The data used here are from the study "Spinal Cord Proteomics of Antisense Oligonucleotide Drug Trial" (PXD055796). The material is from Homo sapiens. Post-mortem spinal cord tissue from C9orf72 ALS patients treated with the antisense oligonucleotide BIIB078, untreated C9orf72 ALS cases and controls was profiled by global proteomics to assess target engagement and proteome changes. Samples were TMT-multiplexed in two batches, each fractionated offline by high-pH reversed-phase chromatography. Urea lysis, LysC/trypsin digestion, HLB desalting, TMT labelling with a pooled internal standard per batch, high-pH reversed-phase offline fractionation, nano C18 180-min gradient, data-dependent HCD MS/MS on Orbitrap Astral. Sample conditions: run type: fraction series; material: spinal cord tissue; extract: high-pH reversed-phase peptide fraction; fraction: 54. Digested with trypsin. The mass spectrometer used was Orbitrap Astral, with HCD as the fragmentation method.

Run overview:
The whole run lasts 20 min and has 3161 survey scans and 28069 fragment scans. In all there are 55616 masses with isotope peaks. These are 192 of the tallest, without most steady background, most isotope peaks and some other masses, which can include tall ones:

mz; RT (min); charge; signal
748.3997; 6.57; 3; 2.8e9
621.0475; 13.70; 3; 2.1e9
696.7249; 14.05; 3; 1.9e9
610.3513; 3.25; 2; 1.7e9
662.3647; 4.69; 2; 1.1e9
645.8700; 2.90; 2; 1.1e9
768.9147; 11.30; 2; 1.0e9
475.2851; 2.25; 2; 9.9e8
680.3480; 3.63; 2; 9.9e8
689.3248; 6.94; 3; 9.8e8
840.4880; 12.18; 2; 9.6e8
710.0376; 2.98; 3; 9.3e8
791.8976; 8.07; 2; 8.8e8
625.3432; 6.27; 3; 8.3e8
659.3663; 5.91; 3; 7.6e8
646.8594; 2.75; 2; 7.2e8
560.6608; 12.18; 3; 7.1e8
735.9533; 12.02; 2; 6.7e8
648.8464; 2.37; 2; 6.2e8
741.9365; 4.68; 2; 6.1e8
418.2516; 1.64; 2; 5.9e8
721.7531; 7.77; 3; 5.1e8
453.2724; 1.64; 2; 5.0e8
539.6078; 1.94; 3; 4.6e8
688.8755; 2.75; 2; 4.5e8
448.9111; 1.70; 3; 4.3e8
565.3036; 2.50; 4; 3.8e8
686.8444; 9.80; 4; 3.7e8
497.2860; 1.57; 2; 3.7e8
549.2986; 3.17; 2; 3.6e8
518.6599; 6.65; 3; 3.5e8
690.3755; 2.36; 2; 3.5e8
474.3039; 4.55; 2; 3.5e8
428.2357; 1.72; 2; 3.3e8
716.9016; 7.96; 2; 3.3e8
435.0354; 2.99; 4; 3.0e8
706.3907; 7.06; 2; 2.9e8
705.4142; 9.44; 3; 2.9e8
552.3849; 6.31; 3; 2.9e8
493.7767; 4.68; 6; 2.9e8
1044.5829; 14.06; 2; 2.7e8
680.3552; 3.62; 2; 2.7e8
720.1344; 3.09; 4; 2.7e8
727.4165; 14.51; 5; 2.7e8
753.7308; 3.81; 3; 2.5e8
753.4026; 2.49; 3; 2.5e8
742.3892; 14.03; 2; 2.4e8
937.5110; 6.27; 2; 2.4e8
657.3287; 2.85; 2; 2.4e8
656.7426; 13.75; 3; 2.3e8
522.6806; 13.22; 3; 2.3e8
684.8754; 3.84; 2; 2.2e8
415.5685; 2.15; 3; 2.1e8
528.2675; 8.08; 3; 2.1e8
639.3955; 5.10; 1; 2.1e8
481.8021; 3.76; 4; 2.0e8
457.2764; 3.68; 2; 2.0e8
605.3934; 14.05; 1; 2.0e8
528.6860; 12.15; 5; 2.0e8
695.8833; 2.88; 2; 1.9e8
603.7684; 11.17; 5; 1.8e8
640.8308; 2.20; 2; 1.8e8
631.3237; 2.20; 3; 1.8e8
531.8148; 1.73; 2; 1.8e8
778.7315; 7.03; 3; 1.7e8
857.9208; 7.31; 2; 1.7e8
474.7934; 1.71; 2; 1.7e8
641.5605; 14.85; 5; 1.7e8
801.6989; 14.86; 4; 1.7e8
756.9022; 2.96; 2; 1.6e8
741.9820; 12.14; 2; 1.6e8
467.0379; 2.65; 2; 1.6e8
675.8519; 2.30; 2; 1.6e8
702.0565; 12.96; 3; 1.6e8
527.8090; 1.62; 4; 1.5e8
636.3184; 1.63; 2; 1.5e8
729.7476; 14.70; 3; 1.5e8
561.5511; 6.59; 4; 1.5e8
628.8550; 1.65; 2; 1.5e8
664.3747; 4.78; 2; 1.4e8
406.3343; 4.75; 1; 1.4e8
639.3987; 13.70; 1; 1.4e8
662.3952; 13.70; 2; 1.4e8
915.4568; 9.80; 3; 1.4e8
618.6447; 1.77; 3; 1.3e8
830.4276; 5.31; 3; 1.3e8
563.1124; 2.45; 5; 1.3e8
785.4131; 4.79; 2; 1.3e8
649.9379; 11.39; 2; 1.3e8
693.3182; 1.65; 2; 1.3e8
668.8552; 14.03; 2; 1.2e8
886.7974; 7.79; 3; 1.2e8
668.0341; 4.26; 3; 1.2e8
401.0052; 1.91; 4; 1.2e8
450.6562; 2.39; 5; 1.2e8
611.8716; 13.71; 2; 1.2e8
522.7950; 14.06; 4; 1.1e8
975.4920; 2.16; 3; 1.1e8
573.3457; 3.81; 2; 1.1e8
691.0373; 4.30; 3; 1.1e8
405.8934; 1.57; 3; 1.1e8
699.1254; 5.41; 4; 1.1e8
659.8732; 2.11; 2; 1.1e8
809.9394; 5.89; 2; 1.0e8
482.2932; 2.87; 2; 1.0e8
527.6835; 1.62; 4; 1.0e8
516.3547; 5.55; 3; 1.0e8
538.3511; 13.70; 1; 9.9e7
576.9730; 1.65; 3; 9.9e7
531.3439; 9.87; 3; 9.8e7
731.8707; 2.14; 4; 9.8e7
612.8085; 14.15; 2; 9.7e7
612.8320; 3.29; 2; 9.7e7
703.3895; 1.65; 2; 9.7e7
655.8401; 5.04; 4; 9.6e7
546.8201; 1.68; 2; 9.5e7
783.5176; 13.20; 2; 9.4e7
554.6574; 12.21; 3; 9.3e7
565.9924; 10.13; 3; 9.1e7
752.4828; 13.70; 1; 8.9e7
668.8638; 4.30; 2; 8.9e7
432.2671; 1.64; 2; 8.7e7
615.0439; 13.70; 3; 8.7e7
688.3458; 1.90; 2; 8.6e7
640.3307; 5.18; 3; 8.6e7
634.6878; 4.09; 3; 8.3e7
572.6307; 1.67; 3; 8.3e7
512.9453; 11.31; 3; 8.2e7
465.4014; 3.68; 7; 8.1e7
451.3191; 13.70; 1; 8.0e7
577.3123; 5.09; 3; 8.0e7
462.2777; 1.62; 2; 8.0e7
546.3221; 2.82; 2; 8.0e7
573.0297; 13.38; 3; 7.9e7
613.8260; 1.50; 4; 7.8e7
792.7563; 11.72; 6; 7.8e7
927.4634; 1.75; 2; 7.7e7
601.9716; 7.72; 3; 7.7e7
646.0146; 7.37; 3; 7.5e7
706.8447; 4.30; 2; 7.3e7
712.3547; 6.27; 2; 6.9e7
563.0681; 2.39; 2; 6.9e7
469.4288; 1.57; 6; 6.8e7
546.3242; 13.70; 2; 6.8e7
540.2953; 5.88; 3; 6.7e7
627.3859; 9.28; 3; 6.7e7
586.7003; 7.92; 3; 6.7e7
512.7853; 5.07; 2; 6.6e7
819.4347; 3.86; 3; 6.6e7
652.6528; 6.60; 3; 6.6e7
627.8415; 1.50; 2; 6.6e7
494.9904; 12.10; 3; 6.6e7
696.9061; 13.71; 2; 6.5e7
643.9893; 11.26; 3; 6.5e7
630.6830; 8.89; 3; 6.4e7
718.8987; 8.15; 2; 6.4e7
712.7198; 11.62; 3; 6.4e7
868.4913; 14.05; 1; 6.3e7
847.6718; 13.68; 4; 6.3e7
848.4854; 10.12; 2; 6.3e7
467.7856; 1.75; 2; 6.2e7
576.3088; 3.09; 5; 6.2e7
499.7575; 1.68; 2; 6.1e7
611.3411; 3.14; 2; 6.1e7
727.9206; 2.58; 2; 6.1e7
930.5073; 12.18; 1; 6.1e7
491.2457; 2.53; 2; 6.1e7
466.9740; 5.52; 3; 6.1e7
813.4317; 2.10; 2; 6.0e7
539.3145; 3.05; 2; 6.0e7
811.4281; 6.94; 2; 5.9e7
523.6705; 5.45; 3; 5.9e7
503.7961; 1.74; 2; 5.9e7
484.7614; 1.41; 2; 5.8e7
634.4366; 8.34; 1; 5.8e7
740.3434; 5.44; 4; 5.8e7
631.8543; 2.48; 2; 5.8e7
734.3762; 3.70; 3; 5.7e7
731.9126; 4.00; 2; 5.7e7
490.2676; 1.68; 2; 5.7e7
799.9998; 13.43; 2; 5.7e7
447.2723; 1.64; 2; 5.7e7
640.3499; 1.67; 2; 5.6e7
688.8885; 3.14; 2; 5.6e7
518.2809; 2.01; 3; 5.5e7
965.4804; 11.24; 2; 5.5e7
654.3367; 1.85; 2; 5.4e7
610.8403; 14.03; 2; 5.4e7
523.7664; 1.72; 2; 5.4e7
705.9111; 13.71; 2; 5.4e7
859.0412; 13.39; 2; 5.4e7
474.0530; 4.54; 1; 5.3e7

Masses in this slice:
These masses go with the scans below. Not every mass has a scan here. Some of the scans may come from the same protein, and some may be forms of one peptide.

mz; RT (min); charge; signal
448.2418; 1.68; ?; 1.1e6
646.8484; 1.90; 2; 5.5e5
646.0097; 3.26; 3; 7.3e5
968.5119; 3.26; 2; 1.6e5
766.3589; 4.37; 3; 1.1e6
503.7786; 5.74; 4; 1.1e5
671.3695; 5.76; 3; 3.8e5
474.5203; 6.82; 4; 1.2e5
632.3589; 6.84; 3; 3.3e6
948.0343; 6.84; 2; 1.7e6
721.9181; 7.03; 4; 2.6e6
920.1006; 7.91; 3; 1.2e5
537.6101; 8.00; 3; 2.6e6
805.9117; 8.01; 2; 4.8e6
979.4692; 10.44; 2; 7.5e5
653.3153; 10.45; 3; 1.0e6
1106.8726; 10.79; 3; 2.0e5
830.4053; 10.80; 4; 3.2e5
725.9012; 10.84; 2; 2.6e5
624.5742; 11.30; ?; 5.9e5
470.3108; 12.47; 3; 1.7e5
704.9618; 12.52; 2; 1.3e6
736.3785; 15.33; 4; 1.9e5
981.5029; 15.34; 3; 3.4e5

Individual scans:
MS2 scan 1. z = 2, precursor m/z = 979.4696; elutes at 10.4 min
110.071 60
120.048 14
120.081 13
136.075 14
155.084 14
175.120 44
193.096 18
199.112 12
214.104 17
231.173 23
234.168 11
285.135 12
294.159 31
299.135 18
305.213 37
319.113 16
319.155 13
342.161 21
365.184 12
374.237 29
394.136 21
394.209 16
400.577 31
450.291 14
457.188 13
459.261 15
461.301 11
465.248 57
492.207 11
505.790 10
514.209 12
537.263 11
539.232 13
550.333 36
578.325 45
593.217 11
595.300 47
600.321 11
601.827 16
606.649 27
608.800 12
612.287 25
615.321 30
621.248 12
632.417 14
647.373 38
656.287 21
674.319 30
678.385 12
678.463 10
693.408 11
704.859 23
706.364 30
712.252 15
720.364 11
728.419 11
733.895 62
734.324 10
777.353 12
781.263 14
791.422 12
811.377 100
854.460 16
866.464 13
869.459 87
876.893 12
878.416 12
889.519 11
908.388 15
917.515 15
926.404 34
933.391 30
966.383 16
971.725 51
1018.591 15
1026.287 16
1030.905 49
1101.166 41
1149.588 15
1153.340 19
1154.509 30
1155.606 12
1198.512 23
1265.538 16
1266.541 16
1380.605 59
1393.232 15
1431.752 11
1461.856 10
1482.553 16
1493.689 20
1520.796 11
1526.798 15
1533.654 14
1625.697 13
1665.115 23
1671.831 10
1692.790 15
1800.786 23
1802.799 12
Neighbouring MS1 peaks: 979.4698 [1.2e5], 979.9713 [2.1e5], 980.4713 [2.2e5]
Fragment ions: 175.120 = y1 | 595.300 = y4 | 811.377 = y6 | 926.404 = y7 | 1154.509 = y9 | 1380.605 = y11 | 1493.689 = y12 | 465.248 = b1 | 578.325 = b2 | 917.515 = b5 | 908.388 = y7-H2O | 1265.538 = y10-H2O | 1266.541 = y10-NH3 | 550.333 = a2 | 120.081 = imm(F) | 305.213 = cleaved tag
Suggested sequence: (+304.21)-C(+57.02)IPEIDDSEFC(+57.02)IR - 99%

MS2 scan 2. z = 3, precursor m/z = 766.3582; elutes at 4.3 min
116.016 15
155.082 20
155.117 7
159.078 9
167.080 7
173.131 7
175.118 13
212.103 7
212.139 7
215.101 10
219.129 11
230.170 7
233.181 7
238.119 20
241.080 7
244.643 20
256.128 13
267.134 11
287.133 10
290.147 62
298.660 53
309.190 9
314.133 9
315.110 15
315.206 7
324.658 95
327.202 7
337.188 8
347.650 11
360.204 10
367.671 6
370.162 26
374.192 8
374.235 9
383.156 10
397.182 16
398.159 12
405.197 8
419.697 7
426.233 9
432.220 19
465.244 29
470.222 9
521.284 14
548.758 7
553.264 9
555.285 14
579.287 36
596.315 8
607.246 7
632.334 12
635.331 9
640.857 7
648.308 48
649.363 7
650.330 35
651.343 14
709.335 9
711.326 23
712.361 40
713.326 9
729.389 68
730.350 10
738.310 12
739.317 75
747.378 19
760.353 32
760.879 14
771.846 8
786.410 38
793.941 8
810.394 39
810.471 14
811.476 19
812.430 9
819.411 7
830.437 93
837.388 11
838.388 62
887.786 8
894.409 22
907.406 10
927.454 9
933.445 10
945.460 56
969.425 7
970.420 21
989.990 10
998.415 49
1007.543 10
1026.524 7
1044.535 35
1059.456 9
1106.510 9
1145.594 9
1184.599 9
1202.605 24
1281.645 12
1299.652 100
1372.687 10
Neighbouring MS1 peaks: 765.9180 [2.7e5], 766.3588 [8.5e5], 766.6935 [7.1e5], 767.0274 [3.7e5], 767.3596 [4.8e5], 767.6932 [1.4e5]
Fragment ions: 175.118 = y1 | 432.220 = y3 | 632.334 = y5 | 729.389 = y6 | 830.437 = y7 | 945.460 = y8 | 1044.535 = y9 | 1145.594 = y10 | 1202.605 = y11 | 1299.652 = y12 | 650.330 = y12++ | 730.350 = y13++ | 465.244 = b1 | 579.287 = b2 | 739.317 = b3 | 838.388 = b4 | 998.415 = b5 | 287.133 = y2-NH3 | 712.361 = y6-NH3 | 812.430 = y7-H2O | 927.454 = y8-H2O | 1026.524 = y9-H2O | 1184.599 = y11-H2O | 1281.645 = y12-H2O | 711.326 = a3 | 810.394 = a4 | 970.420 = a5 | 760.353 = precursor-H2O+++ | 155.082 = int(PG) | 159.078 = int(GT) | 215.101 = int(VD) | 238.119 = int(PGT-H2O) | 256.128 = int(PGT) | 314.133 = int(DTP) | 315.110 = int(C(+57.02)PG) | 426.233 = int(PSLQ) | 470.222 = int(PGTVD)
Suggested sequence: (+304.21)-C(+57.02)NC(+57.02)VC(+57.02)PGTVDTPSLQER - 99%

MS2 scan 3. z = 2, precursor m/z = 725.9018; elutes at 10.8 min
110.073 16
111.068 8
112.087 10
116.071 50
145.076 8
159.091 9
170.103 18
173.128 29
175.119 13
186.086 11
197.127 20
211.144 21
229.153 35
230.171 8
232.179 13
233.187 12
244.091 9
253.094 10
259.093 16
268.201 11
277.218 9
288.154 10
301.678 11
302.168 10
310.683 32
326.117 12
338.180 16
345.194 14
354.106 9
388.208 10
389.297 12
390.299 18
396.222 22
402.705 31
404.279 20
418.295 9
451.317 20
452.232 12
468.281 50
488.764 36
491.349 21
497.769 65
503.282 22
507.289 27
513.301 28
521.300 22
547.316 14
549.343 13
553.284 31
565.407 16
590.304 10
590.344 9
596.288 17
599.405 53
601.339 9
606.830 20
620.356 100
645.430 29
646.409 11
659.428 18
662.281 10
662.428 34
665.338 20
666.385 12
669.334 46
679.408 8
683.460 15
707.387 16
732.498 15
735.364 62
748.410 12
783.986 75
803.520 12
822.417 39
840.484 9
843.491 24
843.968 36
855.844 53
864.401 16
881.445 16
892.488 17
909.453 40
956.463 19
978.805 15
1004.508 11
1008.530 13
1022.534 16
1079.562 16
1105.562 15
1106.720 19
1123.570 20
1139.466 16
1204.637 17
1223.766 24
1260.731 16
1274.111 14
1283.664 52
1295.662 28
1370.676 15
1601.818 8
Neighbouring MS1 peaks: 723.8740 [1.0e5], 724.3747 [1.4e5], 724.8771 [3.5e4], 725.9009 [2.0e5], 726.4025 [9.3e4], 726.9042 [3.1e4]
Fragment ions: 116.071 = y1 | 229.153 = y2 | 620.356 = b3 | 707.387 = b4 | 822.417 = b5 | 909.453 = b6 | 1022.534 = b7 | 1123.570 = b8 | 211.144 = y2-H2O | 503.282 = b2-H2O | 1004.508 = b7-H2O | 1105.562 = b8-H2O | 1204.637 = b9-H2O
Suggested sequence: (+304.21)-ESVSDSITVLP - 99%

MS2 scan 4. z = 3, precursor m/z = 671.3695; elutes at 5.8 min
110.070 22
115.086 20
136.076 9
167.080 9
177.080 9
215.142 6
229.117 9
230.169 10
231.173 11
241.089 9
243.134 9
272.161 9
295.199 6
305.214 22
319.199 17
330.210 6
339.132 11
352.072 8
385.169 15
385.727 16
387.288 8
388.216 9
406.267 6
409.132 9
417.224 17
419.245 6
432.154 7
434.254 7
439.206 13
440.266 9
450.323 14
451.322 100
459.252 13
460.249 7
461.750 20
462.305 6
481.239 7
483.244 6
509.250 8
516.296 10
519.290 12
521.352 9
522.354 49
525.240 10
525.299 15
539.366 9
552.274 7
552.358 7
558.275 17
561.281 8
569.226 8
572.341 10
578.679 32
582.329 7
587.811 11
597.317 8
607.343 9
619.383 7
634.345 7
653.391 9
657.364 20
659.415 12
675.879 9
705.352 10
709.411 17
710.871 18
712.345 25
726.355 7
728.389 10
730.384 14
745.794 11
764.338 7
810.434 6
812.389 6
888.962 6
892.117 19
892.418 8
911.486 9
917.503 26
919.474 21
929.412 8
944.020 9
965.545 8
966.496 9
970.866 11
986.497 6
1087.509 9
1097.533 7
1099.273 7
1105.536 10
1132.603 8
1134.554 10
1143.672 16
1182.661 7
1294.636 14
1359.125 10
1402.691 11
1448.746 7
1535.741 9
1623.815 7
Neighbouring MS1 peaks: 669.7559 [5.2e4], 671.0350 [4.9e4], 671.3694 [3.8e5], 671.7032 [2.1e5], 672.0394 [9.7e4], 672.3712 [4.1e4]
Fragment ions: 451.322 = y1 | 522.354 = y2 | 659.415 = y3 | 330.210 = y3++ | 917.503 = y5 | 459.252 = y5++ | 1143.672 = y7 | 572.341 = y7++ | 434.254 = b1 | 597.317 = b2 | 712.345 = b3 | 385.727 = y4-H2O++ | 406.267 = a1 | 110.070 = imm(H) | 136.076 = imm(Y) | 305.214 = cleaved tag
Suggested sequence: (+304.21)-EYDRLLEEHAK(+304.21) with an M+1 precursor - 90%

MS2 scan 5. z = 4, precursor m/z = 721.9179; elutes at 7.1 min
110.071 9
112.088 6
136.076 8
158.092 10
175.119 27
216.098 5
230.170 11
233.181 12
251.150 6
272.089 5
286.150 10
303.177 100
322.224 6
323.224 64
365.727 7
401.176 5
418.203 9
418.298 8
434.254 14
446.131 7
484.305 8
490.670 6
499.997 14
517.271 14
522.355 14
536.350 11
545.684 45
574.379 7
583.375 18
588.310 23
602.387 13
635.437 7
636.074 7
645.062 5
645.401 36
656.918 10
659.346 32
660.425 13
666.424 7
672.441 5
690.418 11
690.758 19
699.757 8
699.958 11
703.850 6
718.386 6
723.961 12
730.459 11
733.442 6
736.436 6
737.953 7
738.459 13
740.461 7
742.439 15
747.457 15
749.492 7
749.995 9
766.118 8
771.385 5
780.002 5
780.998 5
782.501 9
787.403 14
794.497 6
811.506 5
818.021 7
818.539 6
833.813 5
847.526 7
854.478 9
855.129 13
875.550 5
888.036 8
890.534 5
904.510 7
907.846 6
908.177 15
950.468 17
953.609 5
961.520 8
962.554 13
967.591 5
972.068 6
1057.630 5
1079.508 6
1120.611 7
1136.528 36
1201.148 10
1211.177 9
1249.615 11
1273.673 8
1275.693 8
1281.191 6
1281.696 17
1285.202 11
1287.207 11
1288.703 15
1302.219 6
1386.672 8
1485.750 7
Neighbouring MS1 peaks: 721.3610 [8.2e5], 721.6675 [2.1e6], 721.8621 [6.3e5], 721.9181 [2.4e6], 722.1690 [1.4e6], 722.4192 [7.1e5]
Fragment ions: -
Suggested sequence: no confident match

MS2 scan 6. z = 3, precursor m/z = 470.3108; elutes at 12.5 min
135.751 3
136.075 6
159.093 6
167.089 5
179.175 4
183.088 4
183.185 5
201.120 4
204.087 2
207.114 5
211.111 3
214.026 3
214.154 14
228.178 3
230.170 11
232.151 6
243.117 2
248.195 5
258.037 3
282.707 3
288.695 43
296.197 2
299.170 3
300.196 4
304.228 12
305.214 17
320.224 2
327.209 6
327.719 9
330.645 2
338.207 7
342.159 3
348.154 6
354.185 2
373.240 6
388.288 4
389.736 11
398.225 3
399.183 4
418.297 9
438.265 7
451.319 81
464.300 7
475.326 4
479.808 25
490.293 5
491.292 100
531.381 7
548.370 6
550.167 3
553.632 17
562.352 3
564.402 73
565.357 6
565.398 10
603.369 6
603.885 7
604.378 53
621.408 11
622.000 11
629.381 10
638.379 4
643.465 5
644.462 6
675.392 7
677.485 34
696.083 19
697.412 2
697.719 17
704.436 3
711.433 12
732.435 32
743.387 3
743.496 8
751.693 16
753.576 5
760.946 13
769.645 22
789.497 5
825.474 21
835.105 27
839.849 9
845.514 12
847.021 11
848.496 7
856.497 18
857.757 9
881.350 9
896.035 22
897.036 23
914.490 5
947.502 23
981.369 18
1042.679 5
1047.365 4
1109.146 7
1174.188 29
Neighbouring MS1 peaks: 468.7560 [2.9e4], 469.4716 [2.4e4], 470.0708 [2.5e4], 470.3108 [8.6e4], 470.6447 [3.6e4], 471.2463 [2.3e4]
Fragment ions: 451.319 = y1 | 564.402 = y2 | 282.707 = y2++ | 677.485 = y3 | 491.292 = b1 | 604.378 = b2 | 732.435 = b4 | 845.514 = b5 | 704.436 = a4 | 159.093 = imm(W) | 305.214 = cleaved tag
Suggested sequence: (+304.21)-WLAGLLK(+304.21) - 90%

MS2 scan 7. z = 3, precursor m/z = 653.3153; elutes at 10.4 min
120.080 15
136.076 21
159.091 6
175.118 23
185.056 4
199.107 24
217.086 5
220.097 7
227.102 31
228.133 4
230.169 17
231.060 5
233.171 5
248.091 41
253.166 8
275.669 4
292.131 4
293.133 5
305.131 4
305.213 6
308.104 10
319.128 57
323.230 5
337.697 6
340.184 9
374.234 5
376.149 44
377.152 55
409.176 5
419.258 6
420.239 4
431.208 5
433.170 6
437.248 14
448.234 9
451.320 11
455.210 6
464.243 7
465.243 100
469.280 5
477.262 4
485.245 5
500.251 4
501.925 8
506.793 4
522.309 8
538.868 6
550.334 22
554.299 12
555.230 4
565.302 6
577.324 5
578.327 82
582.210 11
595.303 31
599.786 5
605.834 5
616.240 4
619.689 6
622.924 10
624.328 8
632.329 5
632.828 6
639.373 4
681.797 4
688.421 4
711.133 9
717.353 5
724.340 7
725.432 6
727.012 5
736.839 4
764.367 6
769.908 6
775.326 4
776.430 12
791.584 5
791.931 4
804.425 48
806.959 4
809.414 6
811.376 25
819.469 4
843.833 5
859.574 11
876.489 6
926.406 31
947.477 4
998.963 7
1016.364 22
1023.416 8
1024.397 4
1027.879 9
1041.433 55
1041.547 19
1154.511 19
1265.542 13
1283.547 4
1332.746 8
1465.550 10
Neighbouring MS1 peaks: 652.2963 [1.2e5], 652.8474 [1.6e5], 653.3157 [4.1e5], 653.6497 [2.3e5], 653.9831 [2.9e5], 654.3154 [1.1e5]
The same neutral mass as scan 1, at another charge and at about the same time. Shared peaks include scan 1's b1, b2, y1, y4, y6, y7 and y9.
Fragment ions: 175.118 = y1 | 448.234 = y3 | 595.303 = y4 | 724.340 = y5 | 811.376 = y6 | 926.406 = y7 | 1041.433 = y8 | 1154.511 = y9 | 1283.547 = y10 | 465.243 = b1 | 578.327 = b2 | 804.425 = b4 | 431.208 = y3-NH3 | 1023.416 = y8-H2O | 1024.397 = y8-NH3 | 1265.542 = y10-H2O | 681.797 = y11-H2O++ | 437.248 = a1 | 550.334 = a2 | 776.430 = a4 | 199.107 = int(PE-CO) | 227.102 = int(PE) | 231.060 = int(DD) | 308.104 = int(FC(+57.02)) | 340.184 = int(IPE) | 455.210 = int(PEID) | 120.080 = imm(F) | 305.213 = cleaved tag
Suggested sequence: (+304.21)-C(+57.02)IPEIDDSEFC(+57.02)IR - 99%

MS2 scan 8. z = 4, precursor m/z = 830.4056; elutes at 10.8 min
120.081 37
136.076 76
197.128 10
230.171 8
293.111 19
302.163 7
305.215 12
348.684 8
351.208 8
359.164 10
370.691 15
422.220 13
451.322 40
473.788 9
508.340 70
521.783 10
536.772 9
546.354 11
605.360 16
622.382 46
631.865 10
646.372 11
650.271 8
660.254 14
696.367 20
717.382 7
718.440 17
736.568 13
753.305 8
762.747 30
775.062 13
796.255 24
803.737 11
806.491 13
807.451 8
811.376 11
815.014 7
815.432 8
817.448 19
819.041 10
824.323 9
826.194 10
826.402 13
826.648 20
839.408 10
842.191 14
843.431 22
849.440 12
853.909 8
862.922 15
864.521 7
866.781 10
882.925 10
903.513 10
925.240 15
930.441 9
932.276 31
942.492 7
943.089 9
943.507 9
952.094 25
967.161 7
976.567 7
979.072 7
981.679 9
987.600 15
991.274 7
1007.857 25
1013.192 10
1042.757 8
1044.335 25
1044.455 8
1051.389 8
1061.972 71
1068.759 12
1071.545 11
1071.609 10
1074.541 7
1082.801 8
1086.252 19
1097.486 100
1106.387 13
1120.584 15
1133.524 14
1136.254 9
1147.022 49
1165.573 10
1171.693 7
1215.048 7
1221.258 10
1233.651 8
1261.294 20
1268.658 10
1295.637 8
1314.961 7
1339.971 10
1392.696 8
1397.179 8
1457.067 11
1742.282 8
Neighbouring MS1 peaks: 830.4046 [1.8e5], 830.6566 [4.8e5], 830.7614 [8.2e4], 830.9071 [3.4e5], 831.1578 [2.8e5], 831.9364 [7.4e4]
Fragment ions: 451.322 = y1 | 508.340 = y2 | 622.382 = y3 | 864.521 = y5 | 696.367 = b4 | 843.431 = b5 | 942.492 = b6 | 1071.545 = b7 | 605.360 = y3-NH3 | 718.440 = y4-NH3 | 826.402 = b5-NH3 | 815.432 = a5 | 120.081 = imm(F) | 136.076 = imm(Y) | 305.215 = cleaved tag
Suggested sequence: (+304.21)-NGYGFVEFEDSRDADDAVYELNGK(+304.21) - 90%

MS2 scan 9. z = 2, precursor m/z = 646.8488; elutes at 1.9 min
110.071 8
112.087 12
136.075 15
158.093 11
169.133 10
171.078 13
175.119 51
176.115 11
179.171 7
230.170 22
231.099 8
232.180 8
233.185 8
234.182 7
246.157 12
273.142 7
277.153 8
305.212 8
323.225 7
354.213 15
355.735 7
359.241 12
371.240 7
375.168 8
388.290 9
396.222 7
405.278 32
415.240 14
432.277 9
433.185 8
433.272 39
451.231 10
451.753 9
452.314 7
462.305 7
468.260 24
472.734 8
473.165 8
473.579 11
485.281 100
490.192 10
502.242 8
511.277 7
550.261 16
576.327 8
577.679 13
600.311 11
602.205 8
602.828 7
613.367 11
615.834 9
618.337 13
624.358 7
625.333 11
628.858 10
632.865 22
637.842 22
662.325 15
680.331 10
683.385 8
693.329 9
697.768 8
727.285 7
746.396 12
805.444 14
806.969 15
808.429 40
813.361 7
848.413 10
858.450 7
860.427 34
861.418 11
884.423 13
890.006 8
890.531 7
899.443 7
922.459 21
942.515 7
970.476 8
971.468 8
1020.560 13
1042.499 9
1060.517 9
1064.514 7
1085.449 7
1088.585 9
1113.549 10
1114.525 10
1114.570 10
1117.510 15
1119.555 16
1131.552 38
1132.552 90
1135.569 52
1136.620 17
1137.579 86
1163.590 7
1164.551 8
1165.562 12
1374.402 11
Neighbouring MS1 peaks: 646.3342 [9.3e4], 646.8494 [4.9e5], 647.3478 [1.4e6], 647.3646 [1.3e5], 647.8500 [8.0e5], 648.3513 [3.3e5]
Fragment ions: 175.119 = y1 | 371.240 = y3 | 485.281 = y4 | 600.311 = y5 | 860.427 = y7 | 433.272 = b1 | 922.459 = b5 | 158.093 = y1-NH3 | 354.213 = y3-NH3 | 468.260 = y4-NH3 | 405.278 = a1 | 637.842 = precursor-H2O++ | 490.192 = int(PYDN) | 112.087 = imm(R-NH3) | 136.075 = imm(Y) | 305.212 = cleaved tag
Suggested sequence: (+304.21)-QPYDNPVR - 99%

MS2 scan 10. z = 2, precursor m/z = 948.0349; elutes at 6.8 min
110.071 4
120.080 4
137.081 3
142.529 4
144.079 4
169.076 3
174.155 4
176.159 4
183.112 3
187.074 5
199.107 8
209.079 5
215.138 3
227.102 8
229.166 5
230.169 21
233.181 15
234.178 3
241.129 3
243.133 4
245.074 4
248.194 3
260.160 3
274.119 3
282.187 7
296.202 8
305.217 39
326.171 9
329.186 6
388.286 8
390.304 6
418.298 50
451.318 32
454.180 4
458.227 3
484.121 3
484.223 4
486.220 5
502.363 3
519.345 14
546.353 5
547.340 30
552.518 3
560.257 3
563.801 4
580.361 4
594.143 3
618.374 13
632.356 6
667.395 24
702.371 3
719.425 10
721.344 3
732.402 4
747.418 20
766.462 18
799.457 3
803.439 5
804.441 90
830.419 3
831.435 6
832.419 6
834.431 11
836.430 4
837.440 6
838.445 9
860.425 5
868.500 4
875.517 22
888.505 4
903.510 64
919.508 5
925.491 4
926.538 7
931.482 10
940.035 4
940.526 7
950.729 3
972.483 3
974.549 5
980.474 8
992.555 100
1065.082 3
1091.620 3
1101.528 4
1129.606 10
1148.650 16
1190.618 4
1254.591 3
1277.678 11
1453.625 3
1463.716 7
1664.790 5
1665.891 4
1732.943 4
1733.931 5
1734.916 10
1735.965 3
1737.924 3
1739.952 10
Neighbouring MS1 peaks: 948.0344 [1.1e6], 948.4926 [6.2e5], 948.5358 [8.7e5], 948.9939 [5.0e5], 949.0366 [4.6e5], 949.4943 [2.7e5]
Fragment ions: 451.318 = y1 | 580.361 = y2 | 667.395 = y3 | 766.462 = y4 | 992.555 = y6 | 1091.620 = y7 | 1148.650 = y8 | 1277.678 = y9 | 418.298 = b1 | 547.340 = b2 | 618.374 = b3 | 747.418 = b4 | 804.441 = b5 | 903.510 = b6 | 1129.606 = b8 | 974.549 = y6-H2O | 390.304 = a1 | 519.345 = a2 | 719.425 = a4 | 875.517 = a6 | 199.107 = int(PE-CO) | 227.102 = int(PE) | 326.171 = int(VPE)
Suggested sequence: (+304.21)-LEAEGVPEVSEK(+304.21) - 99%

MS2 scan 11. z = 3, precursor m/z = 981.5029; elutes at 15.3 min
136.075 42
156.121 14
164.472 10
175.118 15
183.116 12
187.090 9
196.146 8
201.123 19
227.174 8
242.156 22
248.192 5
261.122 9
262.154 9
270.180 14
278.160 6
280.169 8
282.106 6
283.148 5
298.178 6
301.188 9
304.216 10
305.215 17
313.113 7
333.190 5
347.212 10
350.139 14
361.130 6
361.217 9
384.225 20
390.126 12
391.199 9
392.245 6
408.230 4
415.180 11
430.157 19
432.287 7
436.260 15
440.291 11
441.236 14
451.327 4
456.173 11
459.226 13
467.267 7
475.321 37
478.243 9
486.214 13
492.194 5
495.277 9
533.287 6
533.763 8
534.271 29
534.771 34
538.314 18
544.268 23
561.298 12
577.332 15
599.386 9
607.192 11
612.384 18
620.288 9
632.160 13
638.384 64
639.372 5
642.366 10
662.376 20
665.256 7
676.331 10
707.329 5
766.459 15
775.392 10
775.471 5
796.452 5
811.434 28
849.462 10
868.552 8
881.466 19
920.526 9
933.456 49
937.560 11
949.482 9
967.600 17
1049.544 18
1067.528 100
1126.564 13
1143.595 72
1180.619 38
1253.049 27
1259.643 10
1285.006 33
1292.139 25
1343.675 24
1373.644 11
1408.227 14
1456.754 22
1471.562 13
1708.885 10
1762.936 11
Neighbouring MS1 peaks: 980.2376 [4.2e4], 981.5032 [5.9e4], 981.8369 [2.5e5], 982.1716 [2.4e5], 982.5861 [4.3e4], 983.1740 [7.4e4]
Fragment ions: 175.118 = y1 | 262.154 = y2 | 361.217 = y3 | 561.298 = y5 | 676.331 = y6 | 775.392 = y7 | 933.456 = y9 | 1143.595 = y11 | 1373.644 = y13 | 475.321 = b2 | 638.384 = b3 | 881.466 = b5 | 1067.528 = b7 | 1180.619 = b8 | 1343.675 = b9 | 1456.754 = b10 | 544.268 = y5-NH3 | 1126.564 = y11-NH3 | 298.178 = int(PLS) | 391.199 = int(VYQ) | 415.180 = int(DADI) | 430.157 = int(QDAD) | 136.075 = imm(Y) | 305.215 = cleaved tag
Suggested sequence: (+304.21)-AVYQDADIYLLDDPLSAVDAEVSR - 99%

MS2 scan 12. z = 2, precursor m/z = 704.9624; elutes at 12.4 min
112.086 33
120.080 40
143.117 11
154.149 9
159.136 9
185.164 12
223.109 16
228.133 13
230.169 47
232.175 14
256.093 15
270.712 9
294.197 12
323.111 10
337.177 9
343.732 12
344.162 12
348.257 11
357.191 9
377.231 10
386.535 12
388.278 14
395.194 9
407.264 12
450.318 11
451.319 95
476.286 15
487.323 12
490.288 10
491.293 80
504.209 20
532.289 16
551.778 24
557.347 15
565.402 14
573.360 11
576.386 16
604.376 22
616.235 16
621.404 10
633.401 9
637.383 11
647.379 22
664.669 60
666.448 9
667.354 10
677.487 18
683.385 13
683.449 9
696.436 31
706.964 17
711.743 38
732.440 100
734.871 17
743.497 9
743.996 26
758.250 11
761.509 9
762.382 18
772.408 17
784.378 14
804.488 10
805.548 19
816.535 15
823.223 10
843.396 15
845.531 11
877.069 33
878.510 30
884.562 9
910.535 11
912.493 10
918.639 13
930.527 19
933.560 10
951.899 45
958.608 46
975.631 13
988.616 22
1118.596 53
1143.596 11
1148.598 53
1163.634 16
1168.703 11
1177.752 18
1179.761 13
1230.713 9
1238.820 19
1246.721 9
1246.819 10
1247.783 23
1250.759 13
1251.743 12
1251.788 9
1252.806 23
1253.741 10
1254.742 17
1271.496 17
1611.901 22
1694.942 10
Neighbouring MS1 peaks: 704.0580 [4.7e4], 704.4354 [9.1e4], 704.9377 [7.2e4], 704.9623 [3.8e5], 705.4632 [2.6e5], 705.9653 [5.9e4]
The same neutral mass as scan 6, at another charge and at about the same time. Shared peaks include that scan's b1, b2, b4, b5, y1 and y3.
Fragment ions: 451.319 = y1 | 677.487 = y3 | 805.548 = y5 | 918.639 = y6 | 491.293 = b1 | 604.376 = b2 | 732.440 = b4 | 845.531 = b5 | 958.608 = b6 | 576.386 = a2 | 696.436 = precursor-NH3++
Suggested sequence: (+304.21)-WLAGLLK(+304.21) - 90%

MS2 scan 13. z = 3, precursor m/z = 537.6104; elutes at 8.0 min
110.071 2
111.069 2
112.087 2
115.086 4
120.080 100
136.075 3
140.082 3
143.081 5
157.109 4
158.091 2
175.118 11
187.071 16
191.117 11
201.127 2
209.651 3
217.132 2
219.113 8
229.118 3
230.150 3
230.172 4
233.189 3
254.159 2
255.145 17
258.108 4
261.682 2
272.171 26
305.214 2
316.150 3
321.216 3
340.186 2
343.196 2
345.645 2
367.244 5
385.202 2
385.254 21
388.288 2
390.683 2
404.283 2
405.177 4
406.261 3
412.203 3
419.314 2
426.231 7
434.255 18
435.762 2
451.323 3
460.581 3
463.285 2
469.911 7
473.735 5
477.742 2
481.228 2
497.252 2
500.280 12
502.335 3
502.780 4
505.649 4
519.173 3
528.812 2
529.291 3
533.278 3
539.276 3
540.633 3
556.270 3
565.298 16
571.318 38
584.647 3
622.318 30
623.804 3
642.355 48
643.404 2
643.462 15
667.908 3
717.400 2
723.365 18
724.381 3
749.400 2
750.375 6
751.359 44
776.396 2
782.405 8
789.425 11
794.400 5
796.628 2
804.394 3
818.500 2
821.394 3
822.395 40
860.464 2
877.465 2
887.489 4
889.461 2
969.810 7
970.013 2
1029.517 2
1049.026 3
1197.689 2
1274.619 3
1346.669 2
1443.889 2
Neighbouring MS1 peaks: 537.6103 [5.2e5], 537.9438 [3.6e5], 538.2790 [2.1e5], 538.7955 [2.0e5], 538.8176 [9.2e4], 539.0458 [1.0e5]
Fragment ions: 175.118 = y1 | 272.171 = y2 | 385.254 = y3 | 500.280 = y4 | 571.318 = y5 | 642.355 = y6 | 789.425 = y7 | 860.464 = y8 | 434.255 = b1 | 565.298 = b2 | 622.318 = b3 | 751.359 = b4 | 822.395 = b5 | 157.109 = y1-H2O | 158.091 = y1-NH3 | 254.159 = y2-H2O | 255.145 = y2-NH3 | 367.244 = y3-H2O | 406.261 = a1 | 723.365 = a4 | 794.400 = a5 | 115.086 = int(AA-CO) | 143.081 = int(AA) | 187.071 = int(GE) | 191.117 = int(AF-CO) | 219.113 = int(AF) | 229.118 = int(DI) | 258.108 = int(GEA) | 405.177 = int(GEAF) | 112.087 = imm(R-NH3) | 120.080 = imm(F) | 305.214 = cleaved tag
Suggested sequence: (+304.21)-EMGEAFAADIPR - 99%

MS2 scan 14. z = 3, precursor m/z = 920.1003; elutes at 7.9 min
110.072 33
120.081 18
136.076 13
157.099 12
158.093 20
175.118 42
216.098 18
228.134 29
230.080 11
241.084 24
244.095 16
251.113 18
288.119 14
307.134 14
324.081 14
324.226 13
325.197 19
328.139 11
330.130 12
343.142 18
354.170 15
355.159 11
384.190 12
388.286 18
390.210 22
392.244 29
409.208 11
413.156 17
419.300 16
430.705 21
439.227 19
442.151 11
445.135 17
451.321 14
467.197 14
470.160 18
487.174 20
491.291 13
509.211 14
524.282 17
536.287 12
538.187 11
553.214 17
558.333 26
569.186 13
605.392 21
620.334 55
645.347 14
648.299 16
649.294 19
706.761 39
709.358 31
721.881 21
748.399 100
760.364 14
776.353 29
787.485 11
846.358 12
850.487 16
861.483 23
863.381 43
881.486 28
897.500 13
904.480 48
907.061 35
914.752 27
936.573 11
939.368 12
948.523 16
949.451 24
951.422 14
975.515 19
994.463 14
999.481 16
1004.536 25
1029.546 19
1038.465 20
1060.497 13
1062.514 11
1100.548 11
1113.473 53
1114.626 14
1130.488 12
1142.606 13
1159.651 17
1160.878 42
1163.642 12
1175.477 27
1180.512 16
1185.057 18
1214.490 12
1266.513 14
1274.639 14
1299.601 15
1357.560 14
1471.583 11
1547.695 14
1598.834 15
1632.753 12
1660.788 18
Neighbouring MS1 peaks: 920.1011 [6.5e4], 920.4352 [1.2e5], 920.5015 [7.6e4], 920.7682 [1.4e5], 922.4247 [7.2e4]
Fragment ions: 175.118 = y1 | 390.210 = y3 | 648.299 = y5 | 776.353 = y6 | 863.381 = y7 | 1113.473 = y9 | 1471.583 = y12 | 491.291 = b1 | 620.334 = b2 | 748.399 = b3 | 861.483 = b4 | 975.515 = b5 | 1159.651 = b7 | 158.093 = y1-NH3 | 846.358 = y7-NH3 | 467.197 = y8-NH3++ | 1029.546 = b6-NH3 | 1142.606 = b7-NH3 | 136.076 = imm(Y)
Suggested sequence: (+304.21)-WEQINALGADNEYSSQEESQR - 99%

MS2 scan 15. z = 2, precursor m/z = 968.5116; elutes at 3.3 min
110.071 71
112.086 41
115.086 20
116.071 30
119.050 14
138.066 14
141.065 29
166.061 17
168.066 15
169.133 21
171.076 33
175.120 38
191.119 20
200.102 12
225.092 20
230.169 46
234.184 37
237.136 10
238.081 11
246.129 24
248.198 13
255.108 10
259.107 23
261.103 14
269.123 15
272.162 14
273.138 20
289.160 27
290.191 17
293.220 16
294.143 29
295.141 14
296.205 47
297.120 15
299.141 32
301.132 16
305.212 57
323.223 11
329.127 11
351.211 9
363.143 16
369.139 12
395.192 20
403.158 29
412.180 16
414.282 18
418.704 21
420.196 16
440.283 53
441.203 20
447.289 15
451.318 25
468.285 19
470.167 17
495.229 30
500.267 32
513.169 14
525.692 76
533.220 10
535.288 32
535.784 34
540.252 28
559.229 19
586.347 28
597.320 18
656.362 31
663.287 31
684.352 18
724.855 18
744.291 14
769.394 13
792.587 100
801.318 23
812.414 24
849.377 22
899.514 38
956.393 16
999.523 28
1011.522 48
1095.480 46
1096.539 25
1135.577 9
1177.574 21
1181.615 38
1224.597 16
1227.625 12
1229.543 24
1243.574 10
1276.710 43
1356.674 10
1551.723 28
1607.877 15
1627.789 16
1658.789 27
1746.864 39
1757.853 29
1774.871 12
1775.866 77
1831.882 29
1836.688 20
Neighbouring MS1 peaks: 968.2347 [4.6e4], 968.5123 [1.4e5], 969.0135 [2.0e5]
Fragment ions: 451.318 = y1 | 1011.522 = y6 | 468.285 = b1 | 597.320 = b2 | 684.352 = b3 | 812.414 = b4 | 1227.625 = b8 | 1356.674 = b9 | 1096.539 = b7-NH3 | 440.283 = a1 | 656.362 = a3 | 305.212 = cleaved tag
Suggested sequence: (+304.21)-YESQLSTNEEK(+304.21) - 90%

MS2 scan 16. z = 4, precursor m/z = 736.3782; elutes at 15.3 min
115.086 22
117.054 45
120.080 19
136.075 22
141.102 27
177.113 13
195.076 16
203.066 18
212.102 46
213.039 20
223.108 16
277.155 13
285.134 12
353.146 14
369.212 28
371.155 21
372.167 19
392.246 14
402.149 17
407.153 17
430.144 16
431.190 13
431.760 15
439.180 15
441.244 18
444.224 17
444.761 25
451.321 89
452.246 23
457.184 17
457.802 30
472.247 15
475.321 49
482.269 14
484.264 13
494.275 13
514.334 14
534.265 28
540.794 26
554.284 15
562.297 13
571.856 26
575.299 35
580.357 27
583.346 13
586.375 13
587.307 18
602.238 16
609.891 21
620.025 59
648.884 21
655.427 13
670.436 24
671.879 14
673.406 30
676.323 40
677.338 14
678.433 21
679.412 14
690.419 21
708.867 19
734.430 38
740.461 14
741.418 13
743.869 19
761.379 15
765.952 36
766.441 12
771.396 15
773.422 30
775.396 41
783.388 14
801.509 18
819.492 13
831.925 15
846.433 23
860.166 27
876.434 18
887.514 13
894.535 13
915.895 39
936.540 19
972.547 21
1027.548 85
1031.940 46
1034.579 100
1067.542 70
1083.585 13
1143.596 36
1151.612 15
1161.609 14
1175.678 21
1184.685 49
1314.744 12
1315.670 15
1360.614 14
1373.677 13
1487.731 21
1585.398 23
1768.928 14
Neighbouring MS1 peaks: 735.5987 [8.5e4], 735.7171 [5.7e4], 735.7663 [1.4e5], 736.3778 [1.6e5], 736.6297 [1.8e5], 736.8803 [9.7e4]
Same neutral mass as scan 11, in a different charge state and at about the same time. The peaks in common include scan 11's b2, b7, y6, y7 and y11.
Fragment ions: 676.323 = y6 | 775.396 = y7 | 846.433 = y8 | 1143.596 = y11 | 1373.677 = y13 | 743.869 = y14++ | 475.321 = b2 | 766.441 = b4 | 1067.542 = b7 | 472.247 = y4-H2O | 136.075 = imm(Y)
Suggested sequence: (+304.21)-AVYQDADIYLLDDPLSAVDAEVSR - 90%

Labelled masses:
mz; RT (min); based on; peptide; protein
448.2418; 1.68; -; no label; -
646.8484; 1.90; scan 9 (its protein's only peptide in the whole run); (+304.21)-QPYDNPVR; TM9SF4 (rests on one peptide)
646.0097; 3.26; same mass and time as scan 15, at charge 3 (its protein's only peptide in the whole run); (+304.21)-YESQLSTNEEK(+304.21); SLC39A6 (rests on one peptide)
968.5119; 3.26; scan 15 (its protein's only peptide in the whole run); (+304.21)-YESQLSTNEEK(+304.21); SLC39A6 (rests on one peptide)
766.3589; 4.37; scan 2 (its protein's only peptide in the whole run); (+304.21)-C(+57.02)NC(+57.02)VC(+57.02)PGTVDTPSLQER; BDH2 (rests on one peptide)
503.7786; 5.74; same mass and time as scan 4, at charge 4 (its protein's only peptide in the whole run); (+304.21)-EYDRLLEEHAK(+304.21) with an M+1 precursor; BCAP31 (rests on one peptide)
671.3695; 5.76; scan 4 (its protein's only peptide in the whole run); (+304.21)-EYDRLLEEHAK(+304.21) with an M+1 precursor; BCAP31 (rests on one peptide)
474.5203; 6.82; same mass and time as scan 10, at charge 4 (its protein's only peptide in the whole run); (+304.21)-LEAEGVPEVSEK(+304.21); GLRX3 (rests on one peptide)
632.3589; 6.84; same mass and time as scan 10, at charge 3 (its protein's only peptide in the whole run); (+304.21)-LEAEGVPEVSEK(+304.21); GLRX3 (rests on one peptide)
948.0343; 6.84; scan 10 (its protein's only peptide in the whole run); (+304.21)-LEAEGVPEVSEK(+304.21); GLRX3 (rests on one peptide)
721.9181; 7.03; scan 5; no label; -
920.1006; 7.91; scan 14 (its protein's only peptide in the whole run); (+304.21)-WEQINALGADNEYSSQEESQR; UNC13B (rests on one peptide)
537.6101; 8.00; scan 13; (+304.21)-EMGEAFAADIPR; AP2A1
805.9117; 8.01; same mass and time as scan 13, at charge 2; (+304.21)-EMGEAFAADIPR; AP2A1
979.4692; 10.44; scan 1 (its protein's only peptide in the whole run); (+304.21)-C(+57.02)IPEIDDSEFC(+57.02)IR; PSMG2 (rests on one peptide)
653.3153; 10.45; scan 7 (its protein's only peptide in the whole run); (+304.21)-C(+57.02)IPEIDDSEFC(+57.02)IR; PSMG2 (rests on one peptide)
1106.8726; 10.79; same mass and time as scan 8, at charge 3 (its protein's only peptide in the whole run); (+304.21)-NGYGFVEFEDSRDADDAVYELNGK(+304.21); SRSF6 (rests on one peptide)
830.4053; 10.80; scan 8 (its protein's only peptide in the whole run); (+304.21)-NGYGFVEFEDSRDADDAVYELNGK(+304.21); SRSF6 (rests on one peptide)
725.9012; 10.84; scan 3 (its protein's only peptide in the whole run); (+304.21)-ESVSDSITVLP; CUTA (rests on one peptide)
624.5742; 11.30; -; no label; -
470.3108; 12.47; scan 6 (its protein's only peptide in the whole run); (+304.21)-WLAGLLK(+304.21); LGSN (rests on one peptide)
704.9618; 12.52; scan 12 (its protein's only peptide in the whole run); (+304.21)-WLAGLLK(+304.21); LGSN (rests on one peptide)
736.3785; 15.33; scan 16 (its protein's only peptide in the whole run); (+304.21)-AVYQDADIYLLDDPLSAVDAEVSR; ABCC4 (rests on one peptide)
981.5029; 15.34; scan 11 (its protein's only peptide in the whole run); (+304.21)-AVYQDADIYLLDDPLSAVDAEVSR; ABCC4 (rests on one peptide)